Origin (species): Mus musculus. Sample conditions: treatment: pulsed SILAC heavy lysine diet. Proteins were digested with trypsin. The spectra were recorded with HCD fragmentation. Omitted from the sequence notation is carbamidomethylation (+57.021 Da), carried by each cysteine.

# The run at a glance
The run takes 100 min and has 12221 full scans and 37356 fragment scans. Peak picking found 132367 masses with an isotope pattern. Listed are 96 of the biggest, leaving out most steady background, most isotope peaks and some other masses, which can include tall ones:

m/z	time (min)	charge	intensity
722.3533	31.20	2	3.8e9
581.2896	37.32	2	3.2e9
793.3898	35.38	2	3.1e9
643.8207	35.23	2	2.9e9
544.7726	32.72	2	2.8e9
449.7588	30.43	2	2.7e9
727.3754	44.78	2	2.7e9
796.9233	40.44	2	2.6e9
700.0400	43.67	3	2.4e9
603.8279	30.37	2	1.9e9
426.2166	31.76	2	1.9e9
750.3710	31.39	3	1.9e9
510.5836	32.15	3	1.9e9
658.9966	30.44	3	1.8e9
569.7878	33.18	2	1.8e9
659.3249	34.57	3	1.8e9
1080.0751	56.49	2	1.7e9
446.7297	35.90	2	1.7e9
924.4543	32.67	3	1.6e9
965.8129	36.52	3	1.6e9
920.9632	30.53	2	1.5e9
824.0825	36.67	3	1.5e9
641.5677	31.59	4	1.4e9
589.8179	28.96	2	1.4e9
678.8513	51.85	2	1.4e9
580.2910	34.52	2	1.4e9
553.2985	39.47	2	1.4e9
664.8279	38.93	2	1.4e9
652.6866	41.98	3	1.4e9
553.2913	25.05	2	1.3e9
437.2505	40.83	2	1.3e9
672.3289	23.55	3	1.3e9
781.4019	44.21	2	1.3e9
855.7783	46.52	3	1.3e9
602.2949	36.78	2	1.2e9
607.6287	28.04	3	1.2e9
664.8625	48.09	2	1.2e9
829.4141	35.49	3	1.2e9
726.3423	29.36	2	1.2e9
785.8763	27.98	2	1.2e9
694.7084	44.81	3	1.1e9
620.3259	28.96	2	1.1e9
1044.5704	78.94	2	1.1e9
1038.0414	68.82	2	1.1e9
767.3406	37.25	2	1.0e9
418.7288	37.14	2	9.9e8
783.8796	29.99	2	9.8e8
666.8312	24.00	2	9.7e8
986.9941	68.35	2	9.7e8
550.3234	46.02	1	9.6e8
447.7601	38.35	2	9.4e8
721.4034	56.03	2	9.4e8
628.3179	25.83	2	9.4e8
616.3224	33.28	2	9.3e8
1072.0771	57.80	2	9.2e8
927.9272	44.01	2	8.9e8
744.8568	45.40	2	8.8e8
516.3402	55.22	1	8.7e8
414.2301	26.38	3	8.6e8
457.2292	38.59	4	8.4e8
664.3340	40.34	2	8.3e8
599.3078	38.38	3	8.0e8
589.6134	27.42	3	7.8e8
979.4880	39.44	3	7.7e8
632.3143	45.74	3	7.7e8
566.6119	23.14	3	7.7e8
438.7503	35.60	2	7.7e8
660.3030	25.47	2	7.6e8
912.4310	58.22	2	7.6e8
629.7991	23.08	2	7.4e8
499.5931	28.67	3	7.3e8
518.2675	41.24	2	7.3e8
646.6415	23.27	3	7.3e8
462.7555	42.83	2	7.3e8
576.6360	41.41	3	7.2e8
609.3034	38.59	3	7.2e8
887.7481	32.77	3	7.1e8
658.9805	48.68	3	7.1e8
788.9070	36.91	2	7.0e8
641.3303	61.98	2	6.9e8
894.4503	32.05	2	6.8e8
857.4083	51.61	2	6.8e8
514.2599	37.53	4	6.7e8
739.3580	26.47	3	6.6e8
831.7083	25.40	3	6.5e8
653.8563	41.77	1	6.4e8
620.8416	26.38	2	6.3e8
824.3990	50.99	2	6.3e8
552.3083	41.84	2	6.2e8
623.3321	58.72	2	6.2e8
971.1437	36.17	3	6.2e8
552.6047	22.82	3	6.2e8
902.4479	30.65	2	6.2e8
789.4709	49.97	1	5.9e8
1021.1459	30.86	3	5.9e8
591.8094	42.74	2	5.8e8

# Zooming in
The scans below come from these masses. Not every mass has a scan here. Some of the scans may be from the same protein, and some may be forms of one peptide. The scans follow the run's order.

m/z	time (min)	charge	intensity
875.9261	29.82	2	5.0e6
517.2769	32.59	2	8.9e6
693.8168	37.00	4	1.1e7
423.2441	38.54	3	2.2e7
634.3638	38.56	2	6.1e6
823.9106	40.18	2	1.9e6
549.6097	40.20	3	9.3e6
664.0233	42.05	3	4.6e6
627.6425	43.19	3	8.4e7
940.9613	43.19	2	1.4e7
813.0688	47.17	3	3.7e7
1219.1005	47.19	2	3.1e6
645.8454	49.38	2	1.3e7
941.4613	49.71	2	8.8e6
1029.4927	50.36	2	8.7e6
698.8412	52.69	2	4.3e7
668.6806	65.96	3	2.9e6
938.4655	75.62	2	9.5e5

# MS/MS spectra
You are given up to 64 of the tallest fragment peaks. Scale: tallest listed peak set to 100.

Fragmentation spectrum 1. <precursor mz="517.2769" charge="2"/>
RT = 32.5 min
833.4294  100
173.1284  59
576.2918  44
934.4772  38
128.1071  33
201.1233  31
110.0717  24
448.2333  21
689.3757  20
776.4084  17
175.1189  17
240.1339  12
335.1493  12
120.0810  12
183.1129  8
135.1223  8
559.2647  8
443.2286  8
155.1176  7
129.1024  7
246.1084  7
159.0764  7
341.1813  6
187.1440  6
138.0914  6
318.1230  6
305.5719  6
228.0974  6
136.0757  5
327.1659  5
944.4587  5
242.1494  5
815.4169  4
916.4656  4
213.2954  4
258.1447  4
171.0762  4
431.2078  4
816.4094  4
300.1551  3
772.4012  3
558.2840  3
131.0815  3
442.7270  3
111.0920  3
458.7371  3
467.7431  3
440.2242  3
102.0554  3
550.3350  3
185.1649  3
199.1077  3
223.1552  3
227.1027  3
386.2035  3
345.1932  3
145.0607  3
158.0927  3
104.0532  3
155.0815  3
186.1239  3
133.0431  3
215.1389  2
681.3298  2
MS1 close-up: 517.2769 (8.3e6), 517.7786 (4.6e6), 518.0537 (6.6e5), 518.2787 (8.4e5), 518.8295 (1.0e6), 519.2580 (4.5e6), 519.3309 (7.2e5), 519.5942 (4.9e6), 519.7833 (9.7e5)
Top candidate: VTGSIQLCR
Confidence: 0.99
Annotated peaks: y1 175.12, y2 335.15, y3 448.23, y4 576.29, y5 689.38, y5(2+) 345.19, y6 776.41, y7 833.43, y8 934.48, y8(2+) 467.74, b2 201.12, b3 258.14, y1-NH3 158.09, y2-NH3 318.12, y3-NH3 431.21, y4-H2O 558.28, y4-NH3 559.26, y7-H2O 815.42, y7-NH3 816.41, y8-H2O 916.47, y8-H2O(2+) 458.74, b2-H2O 183.11, b3-H2O 240.13, b4-H2O 327.17, a2 173.13, int(TG-CO) 131.08, int(GS) 145.06, int(TG) 159.08, int(TGS-H2O) 228.10, int(IQ) 242.15, int(TGS) 246.11, int(GSIQ) 386.20, imm(C(cam)) 133.04

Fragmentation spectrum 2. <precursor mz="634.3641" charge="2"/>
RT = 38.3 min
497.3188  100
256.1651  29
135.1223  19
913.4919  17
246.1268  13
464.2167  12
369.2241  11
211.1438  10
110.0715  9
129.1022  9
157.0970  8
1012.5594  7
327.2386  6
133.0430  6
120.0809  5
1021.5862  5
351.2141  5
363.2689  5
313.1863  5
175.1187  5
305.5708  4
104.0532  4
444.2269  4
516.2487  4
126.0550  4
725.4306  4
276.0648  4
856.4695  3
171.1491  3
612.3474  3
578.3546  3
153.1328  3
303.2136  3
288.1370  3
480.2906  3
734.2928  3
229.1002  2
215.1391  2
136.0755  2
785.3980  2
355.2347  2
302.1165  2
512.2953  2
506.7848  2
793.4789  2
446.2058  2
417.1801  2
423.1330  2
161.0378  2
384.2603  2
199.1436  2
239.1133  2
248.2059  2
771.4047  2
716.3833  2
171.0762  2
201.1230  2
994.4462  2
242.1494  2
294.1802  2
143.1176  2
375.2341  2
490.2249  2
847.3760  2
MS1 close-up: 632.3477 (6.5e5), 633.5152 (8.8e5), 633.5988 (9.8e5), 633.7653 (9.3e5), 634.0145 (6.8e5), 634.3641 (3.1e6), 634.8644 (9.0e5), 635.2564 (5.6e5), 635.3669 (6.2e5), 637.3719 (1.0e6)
Top candidate: VGVVGMLDPPRK
Confidence: 0.99
Annotated peaks: y2 303.21, y4 497.32, y5 612.35, y6 725.43, y7 856.47, y8 913.49, y9 1012.56, y9(2+) 506.78, b2 157.10, b3 256.17, b4 355.23, b8 771.40, y4-NH3 480.29, a2 129.10, a4 327.24, int(VV-CO) 171.15, int(VV) 199.14, int(VGM) 288.14, int(GVVG) 313.19, int(PPR) 351.21, int(GMLD) 417.18, imm(M) 104.05

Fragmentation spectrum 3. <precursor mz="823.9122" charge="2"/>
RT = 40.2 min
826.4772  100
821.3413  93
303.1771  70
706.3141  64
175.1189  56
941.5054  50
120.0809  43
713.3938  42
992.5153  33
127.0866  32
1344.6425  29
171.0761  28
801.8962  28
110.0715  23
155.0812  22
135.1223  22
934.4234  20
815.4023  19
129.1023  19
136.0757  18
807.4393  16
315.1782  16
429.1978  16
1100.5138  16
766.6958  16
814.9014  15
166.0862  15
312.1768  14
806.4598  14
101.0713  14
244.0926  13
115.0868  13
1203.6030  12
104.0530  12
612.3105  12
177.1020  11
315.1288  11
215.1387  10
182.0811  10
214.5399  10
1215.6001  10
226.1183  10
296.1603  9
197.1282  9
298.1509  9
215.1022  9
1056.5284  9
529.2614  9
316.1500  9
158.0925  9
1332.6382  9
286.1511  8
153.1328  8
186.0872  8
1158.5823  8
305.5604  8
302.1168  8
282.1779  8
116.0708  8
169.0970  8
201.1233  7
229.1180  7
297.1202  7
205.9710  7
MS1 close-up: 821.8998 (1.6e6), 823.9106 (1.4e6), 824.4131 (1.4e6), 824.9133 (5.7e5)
Top candidate: TGREFDDLPLAEQR
Confidence: 0.99
Annotated peaks: y1 175.12, y2 303.18, y6 713.39, y7 826.48, y8 941.51, y9 1056.53, y10 1203.60, y11 1332.64, b3 315.18, b6 706.31, b7 821.34, b8 934.42, b11 1215.60, b12 1344.64, y1-NH3 158.09, y2-NH3 286.15, b3-NH3 298.15, prec-H2O(2+) 814.90, prec-NH3(2+) 815.40, int(DL-CO) 201.12, int(DL) 229.12, imm(Q) 101.07, imm(F) 120.08

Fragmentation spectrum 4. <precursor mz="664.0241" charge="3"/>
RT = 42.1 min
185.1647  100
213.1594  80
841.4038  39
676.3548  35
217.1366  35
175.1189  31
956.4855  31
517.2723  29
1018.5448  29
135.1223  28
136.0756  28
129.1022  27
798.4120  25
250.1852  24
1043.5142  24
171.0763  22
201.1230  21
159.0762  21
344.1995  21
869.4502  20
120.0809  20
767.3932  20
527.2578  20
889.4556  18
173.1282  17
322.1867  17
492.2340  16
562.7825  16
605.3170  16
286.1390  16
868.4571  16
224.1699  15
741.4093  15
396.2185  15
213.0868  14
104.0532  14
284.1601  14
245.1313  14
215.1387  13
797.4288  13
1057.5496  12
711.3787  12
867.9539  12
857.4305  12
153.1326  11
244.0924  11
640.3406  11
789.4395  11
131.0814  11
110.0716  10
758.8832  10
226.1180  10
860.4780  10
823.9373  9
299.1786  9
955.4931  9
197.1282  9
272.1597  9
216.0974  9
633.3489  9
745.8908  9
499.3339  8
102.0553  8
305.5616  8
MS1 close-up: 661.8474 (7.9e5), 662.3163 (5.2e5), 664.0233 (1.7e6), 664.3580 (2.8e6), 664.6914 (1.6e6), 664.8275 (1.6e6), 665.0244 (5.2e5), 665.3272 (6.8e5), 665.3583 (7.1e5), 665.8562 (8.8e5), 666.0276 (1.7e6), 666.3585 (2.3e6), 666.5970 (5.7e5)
Top candidate: VIMITGDNKGTAIAICR[Deamidated]R
Confidence: 0.85
Annotated peaks: y1 175.12, y3 492.23, y4 605.32, y5 676.35, y6 789.44, y7 860.48, y9 1018.54, y14(2+) 767.39, y15(2+) 823.94, y16(2+) 889.46, b2 213.16, b3 344.20, y14-NH3(2+) 758.88, b9-NH3 955.49, b15-NH3(2+) 741.41, a2 185.16, int(ITG) 272.16, imm(M) 104.05

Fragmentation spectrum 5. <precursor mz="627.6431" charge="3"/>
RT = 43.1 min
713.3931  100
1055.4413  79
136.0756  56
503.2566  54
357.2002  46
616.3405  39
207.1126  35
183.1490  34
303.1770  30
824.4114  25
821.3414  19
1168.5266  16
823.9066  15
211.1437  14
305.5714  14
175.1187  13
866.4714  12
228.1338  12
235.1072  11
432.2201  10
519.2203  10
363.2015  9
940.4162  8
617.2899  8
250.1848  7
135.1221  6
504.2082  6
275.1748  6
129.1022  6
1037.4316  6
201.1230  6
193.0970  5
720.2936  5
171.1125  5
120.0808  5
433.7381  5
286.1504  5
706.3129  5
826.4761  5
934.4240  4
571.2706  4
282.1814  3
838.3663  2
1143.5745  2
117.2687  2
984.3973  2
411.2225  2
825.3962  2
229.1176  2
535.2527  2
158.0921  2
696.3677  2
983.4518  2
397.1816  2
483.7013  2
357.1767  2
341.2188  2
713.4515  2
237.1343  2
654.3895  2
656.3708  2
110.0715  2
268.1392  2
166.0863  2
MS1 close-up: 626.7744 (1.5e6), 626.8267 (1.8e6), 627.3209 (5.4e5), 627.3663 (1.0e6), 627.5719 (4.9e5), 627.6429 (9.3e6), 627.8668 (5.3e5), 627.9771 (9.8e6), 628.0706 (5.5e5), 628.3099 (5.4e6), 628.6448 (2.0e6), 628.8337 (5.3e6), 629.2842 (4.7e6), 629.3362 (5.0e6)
Against scan 3, the neutral mass is about 234.10 Da heavier. Shared peaks include scan 3's y1, y2, y6 and y7. Shifted by that mass: scan 3's b6 to 940.42 (b8 here), b7 to 1055.44 (b9 here), b8 to 1168.53 (b10 here).
Top candidate: AYTGREFDDLPLAEQR
Confidence: 0.99
Annotated peaks: y1 175.12, y2 303.18, y3 432.22, y4 503.26, y5 616.34, y6 713.39, y6(2+) 357.20, y7 826.48, y14(2+) 823.91, b2 235.11, b8 940.42, b9 1055.44, b10 1168.53, y1-NH3 158.09, y2-NH3 286.15, y6-NH3 696.37, b9-H2O 1037.43, b9-H2O(2+) 519.22, a2 207.11, int(LP-CO) 183.15, int(DL-CO) 201.12, int(LP) 211.14, int(DL) 229.12, int(PLA) 282.18, int(PLAE) 411.22, imm(F) 120.08, imm(Y) 136.08, y14(2+) M+1 824.41

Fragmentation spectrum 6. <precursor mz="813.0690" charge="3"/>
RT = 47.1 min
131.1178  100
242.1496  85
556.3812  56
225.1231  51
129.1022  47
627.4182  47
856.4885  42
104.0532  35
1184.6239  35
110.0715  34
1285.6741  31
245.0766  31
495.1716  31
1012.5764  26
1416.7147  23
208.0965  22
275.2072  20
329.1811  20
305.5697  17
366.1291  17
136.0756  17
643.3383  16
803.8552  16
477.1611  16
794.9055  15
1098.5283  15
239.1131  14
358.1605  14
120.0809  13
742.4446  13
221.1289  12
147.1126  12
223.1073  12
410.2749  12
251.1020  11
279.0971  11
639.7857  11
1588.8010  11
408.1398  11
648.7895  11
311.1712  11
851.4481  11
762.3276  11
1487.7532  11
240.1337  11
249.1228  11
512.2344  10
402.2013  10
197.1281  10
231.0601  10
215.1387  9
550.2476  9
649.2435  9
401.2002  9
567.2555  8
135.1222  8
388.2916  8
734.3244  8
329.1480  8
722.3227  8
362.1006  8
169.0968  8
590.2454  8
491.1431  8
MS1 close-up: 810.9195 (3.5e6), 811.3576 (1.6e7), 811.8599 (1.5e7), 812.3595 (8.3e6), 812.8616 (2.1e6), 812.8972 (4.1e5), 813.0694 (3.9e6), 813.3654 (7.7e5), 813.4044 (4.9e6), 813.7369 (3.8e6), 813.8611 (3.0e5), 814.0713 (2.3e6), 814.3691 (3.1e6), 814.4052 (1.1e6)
Top candidate: LQSYDEITAMTGDGVNDAPALKK
Confidence: 0.99
Annotated peaks: y1 147.11, y2 275.21, y3 388.29, y5 556.38, y6 627.42, y7 742.44, y8 856.49, y10 1012.58, y12 1184.62, y13 1285.67, y13(2+) 643.34, y14 1416.71, y15 1487.75, y16 1588.80, y16(2+) 794.91, y17(2+) 851.45, y21(2+) 1098.53, b2 242.15, b3 329.18, y1-H2O 129.10, b2-NH3 225.12, b3-H2O 311.17, b5-NH3 590.25, int(AP) 169.10, int(IT-H2O) 197.13, int(IT) 215.14, int(SY-CO) 223.11, int(APA) 240.13, int(DE) 245.08, int(SY) 251.10, int(YD) 279.10, int(VND) 329.15, int(DEI) 358.16, int(SYD) 366.13, int(YDE) 408.14, int(PALK) 410.27, int(SYDE) 495.17, imm(M) 104.05, imm(Y) 136.08

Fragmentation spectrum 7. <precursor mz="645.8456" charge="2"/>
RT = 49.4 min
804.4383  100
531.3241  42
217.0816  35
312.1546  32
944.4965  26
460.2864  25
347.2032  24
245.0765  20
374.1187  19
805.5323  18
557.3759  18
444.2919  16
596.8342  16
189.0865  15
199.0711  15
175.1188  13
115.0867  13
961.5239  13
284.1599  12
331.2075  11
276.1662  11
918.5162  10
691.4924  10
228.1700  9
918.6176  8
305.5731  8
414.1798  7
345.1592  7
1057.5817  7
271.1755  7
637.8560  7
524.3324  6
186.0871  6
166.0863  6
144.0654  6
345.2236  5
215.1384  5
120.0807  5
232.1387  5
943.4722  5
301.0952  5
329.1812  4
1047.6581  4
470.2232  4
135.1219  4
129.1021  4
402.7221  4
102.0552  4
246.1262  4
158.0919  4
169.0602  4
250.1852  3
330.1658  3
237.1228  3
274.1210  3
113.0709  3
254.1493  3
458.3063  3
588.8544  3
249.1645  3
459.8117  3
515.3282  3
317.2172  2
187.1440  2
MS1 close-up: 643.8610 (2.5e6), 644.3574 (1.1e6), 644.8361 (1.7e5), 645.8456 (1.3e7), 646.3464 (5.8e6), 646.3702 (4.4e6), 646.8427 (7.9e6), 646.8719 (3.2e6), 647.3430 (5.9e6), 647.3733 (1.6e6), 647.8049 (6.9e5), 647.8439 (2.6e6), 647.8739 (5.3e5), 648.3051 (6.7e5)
Top candidate: DTLR[Deamidated]CLALATR
Confidence: 0.90
Annotated peaks: y1 175.12, y2 276.17, y3 347.20, y4 460.29, y5 531.32, y7 804.44, y7(2+) 402.72, y8 961.52, b2 217.08, b3 330.17, y1-NH3 158.09, y9-NH3 1057.58, b2-H2O 199.07, b3-H2O 312.15, b4-NH3 470.22, a2 189.09, int(TL-CO) 187.14, int(TL) 215.14, int(CL-CO) 246.13, int(LR[Deamidated]) 271.18, int(CL) 274.12, int(CLA) 345.16

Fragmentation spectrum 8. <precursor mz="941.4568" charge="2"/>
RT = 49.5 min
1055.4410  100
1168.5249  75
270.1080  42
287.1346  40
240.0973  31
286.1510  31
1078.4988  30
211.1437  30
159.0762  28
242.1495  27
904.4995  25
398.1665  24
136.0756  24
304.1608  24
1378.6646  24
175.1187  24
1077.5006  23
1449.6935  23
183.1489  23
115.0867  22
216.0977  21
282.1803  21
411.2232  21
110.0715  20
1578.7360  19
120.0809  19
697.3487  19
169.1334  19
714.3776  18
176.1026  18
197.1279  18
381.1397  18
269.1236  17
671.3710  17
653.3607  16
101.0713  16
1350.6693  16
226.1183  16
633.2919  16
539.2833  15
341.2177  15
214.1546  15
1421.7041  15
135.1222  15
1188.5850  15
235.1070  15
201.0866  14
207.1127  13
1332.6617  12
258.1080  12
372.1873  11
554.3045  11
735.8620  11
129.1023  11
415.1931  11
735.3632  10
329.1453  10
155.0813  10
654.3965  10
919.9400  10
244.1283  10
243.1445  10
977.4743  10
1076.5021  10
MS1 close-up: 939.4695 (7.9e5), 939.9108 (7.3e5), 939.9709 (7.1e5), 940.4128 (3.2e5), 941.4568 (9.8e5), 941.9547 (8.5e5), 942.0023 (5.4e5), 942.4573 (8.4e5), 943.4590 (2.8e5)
Relative to scan 5, the neutral mass is about 0.99 Da heavier. Recurring here: scan 5's b2, b9 and b10. Moved by the same mass: that scan's y2 to 304.16, y6 to 714.38.
Top candidate: AYTGREFDDLPLAEQR[Deamidated]
Confidence: 0.99
Annotated peaks: y1 176.10, y2 304.16, y6 714.38, b2 235.11, b9 1055.44, b10 1168.52, b11(2+) 633.29, b12 1378.66, b13 1449.69, b14 1578.74, y1-NH3 159.08, y2-H2O 286.15, y2-NH3 287.13, y3-H2O 415.19, y6-NH3 697.35, a2 207.11, a12 1350.67, a13 1421.70, int(PLA) 282.18, int(AEQ) 329.15, int(PLAE) 411.22, int(PLAEQ) 539.28, imm(Q) 101.07, imm(F) 120.08, imm(Y) 136.08

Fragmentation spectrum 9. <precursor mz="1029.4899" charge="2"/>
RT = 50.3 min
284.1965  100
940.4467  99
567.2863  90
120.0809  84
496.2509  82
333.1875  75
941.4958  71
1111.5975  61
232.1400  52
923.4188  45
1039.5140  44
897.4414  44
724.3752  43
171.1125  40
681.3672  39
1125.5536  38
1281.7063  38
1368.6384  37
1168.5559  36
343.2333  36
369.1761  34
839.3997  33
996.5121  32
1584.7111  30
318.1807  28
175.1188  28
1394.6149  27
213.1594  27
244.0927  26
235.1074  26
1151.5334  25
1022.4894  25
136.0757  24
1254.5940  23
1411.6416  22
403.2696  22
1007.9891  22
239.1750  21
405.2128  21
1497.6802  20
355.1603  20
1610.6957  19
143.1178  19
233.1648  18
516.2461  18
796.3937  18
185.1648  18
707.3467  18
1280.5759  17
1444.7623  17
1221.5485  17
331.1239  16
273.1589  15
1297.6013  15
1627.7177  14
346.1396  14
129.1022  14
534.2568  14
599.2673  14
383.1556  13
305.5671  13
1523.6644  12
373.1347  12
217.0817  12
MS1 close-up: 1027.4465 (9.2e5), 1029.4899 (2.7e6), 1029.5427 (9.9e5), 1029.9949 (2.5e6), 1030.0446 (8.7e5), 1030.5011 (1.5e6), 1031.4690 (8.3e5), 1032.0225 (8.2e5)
Top candidate: IGIFSENEEVTDR[Deamidated]AYTGR
Confidence: 0.90
Annotated peaks: y1 175.12, y2 232.14, y3 333.19, y4 496.25, y5 567.29, y6 724.38, y7 839.40, y8 940.45, y9 1039.51, y10 1168.56, y11 1297.60, y12 1411.64, y14 1627.72, b2 171.11, b3 284.20, y6-NH3 707.35, y8-NH3 923.42, y9-NH3 1022.49, y10-NH3 1151.53, y11-NH3 1280.58, y12-NH3 1394.61, y13-NH3 1523.66, y14-NH3 1610.70, a2 143.12, int(SE) 217.08, int(FS) 235.11, int(EN) 244.09, int(GIF) 318.18, int(SEN) 331.12, int(ENE) 373.13, int(GIFS) 405.21, imm(F) 120.08, imm(Y) 136.08

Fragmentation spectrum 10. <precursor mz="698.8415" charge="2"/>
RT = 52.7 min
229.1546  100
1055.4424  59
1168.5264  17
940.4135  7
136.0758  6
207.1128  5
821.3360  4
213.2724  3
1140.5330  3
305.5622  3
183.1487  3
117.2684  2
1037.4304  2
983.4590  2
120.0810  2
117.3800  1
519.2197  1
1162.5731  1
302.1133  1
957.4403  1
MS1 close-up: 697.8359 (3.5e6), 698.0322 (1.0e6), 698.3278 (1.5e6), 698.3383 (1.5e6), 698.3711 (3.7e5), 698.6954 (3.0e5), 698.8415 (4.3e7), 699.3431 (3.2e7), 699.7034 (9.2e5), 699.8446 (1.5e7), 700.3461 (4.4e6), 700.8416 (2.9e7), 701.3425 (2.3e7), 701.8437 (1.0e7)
Against scan 5, the neutral mass is about 484.24 Da lighter. Shared peaks include scan 5's b8, b9 and b10. Shifted by that mass: that scan's y6 to 229.15 (y2 here).
Top candidate: AYTGREFDDLPL
Confidence: 0.85
Annotated peaks: y2 229.15, y10 1162.57, b8 940.41, b9 1055.44, b10 1168.53, b9-H2O 1037.43, b9-H2O(2+) 519.22, a2 207.11, a10 1140.53, imm(F) 120.08, imm(Y) 136.08

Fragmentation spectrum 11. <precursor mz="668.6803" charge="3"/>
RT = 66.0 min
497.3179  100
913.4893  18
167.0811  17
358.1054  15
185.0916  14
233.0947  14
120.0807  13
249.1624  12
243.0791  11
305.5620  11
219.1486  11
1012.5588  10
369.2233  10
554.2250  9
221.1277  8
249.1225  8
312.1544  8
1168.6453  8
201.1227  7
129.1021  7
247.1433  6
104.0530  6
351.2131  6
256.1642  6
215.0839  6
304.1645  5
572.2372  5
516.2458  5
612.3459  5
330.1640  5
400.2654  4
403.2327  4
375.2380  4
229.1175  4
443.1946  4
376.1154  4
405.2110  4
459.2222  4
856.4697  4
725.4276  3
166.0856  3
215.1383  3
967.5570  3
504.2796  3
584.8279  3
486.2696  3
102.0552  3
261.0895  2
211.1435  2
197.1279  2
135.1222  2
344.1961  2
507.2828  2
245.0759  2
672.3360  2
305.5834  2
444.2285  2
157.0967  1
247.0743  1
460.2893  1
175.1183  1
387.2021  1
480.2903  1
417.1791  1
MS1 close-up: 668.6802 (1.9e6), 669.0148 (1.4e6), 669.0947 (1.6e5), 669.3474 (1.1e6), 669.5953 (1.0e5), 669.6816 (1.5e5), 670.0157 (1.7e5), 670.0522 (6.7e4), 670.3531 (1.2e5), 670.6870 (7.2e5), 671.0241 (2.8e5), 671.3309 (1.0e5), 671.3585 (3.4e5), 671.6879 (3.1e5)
Against scan 2, this peptide measures about 736.31 Da heavier. Shared peaks include that scan's y4, y5, y6, y7, y8 and y9.
Top candidate: EMDLTFVGVVGMLDPPRK
Confidence: 0.99
Annotated peaks: y3 400.27, y4 497.32, y4(2+) 249.16, y5 612.35, y6 725.43, y7 856.47, y8 913.49, y9 1012.56, y11 1168.65, y11(2+) 584.83, b2 261.09, b3 376.12, y1-H2O 129.10, y4-NH3 480.29, b2-H2O 243.08, b3-H2O 358.11, b5-H2O 572.24, a1 102.06, a2 233.09, int(VG) 157.10, int(LT-H2O) 197.13, int(DL-CO) 201.12, int(LT) 215.14, int(FV-CO) 219.15, int(TF-CO) 221.13, int(DL) 229.12, int(MD) 247.07, int(FV) 247.14, int(TF) 249.12, int(VGV) 256.16, int(FVG) 304.16, int(DLT-H2O) 312.15, int(DLT) 330.16, int(PPR) 351.21, int(VVGM) 387.20, int(FVGV) 403.23, int(TFVG) 405.21, int(GMLD) 417.18, imm(M) 104.05, imm(F) 120.08

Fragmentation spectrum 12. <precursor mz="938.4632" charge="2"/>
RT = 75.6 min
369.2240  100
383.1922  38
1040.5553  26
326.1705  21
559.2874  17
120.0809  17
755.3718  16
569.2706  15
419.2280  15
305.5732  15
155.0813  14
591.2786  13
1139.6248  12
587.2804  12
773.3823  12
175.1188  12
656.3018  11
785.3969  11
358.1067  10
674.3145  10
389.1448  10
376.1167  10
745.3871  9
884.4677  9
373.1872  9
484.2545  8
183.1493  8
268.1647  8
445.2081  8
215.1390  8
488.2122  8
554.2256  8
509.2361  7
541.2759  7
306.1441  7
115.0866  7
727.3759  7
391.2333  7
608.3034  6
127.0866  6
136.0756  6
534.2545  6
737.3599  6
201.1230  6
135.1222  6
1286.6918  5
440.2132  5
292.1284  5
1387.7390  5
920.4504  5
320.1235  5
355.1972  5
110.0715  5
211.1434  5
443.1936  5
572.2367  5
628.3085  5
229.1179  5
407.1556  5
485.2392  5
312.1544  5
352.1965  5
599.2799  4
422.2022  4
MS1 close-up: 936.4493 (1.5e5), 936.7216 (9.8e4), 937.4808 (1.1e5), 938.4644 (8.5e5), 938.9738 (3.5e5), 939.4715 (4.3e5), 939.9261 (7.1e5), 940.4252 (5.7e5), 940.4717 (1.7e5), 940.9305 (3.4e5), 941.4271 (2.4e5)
Relative to scan 11, the neutral mass is about 128.11 Da lighter. Recurring here: that scan's b3. Moved by the same mass: scan 11's y8 to 785.40 (y7 here), y9 to 884.47 (y8 here), y11 to 1040.56 (y10 here).
Top candidate: EMDLTFVGVVGMLDPPR
Confidence: 0.90
Annotated peaks: y1 175.12, y3 369.22, y4 484.25, y7 785.40, y8 884.47, y10 1040.56, y11 1139.62, y12 1286.69, y13 1387.74, b3 376.12, y3-NH3 352.20, b3-H2O 358.11, b5-H2O 572.24, int(LDP) 326.17, imm(F) 120.08

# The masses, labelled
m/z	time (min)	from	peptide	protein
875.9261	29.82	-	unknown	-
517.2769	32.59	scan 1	VTGSIQLCR	Atp2a1
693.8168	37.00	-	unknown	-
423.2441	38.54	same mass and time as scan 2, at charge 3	VGVVGMLDPPRK	Atp2a1
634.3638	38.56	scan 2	VGVVGMLDPPRK	Atp2a1
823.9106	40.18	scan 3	TGREFDDLPLAEQR	Atp2a1
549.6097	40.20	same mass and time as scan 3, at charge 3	TGREFDDLPLAEQR	Atp2a1
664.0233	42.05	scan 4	VIMITGDNKGTAIAICR[Deamidated]R	Atp2a1
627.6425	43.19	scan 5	AYTGREFDDLPLAEQR	Atp2a1
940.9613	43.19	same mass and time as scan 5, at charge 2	AYTGREFDDLPLAEQR	Atp2a1
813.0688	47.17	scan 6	LQSYDEITAMTGDGVNDAPALKK	Atp2a1
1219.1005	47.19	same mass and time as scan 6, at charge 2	LQSYDEITAMTGDGVNDAPALKK	Atp2a1
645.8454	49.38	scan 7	DTLR[Deamidated]CLALATR	Atp2a1 (or a close relative)
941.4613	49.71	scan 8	AYTGREFDDLPLAEQR[Deamidated]	Atp2a1
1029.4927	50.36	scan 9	IGIFSENEEVTDR[Deamidated]AYTGR	Atp2a1
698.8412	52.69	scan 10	AYTGREFDDLPL	Atp2a1
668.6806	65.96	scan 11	EMDLTFVGVVGMLDPPRK	Atp2a1
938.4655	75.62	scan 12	EMDLTFVGVVGMLDPPR	Atp2a1

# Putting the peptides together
- Scans 1, 2, 3, 4, 5, 6, 7, 8, 9, 10, 11 and 12: 11 peptides of Sarcoplasmic/endoplasmic reticulum calcium ATPase 1 (Atp2a1, Q8R429). These scans cover residues 557-567, 588-605, 607-615, 621-667 and 691-713 of its 994 residues. 1 of the peptides could also come from a close relative.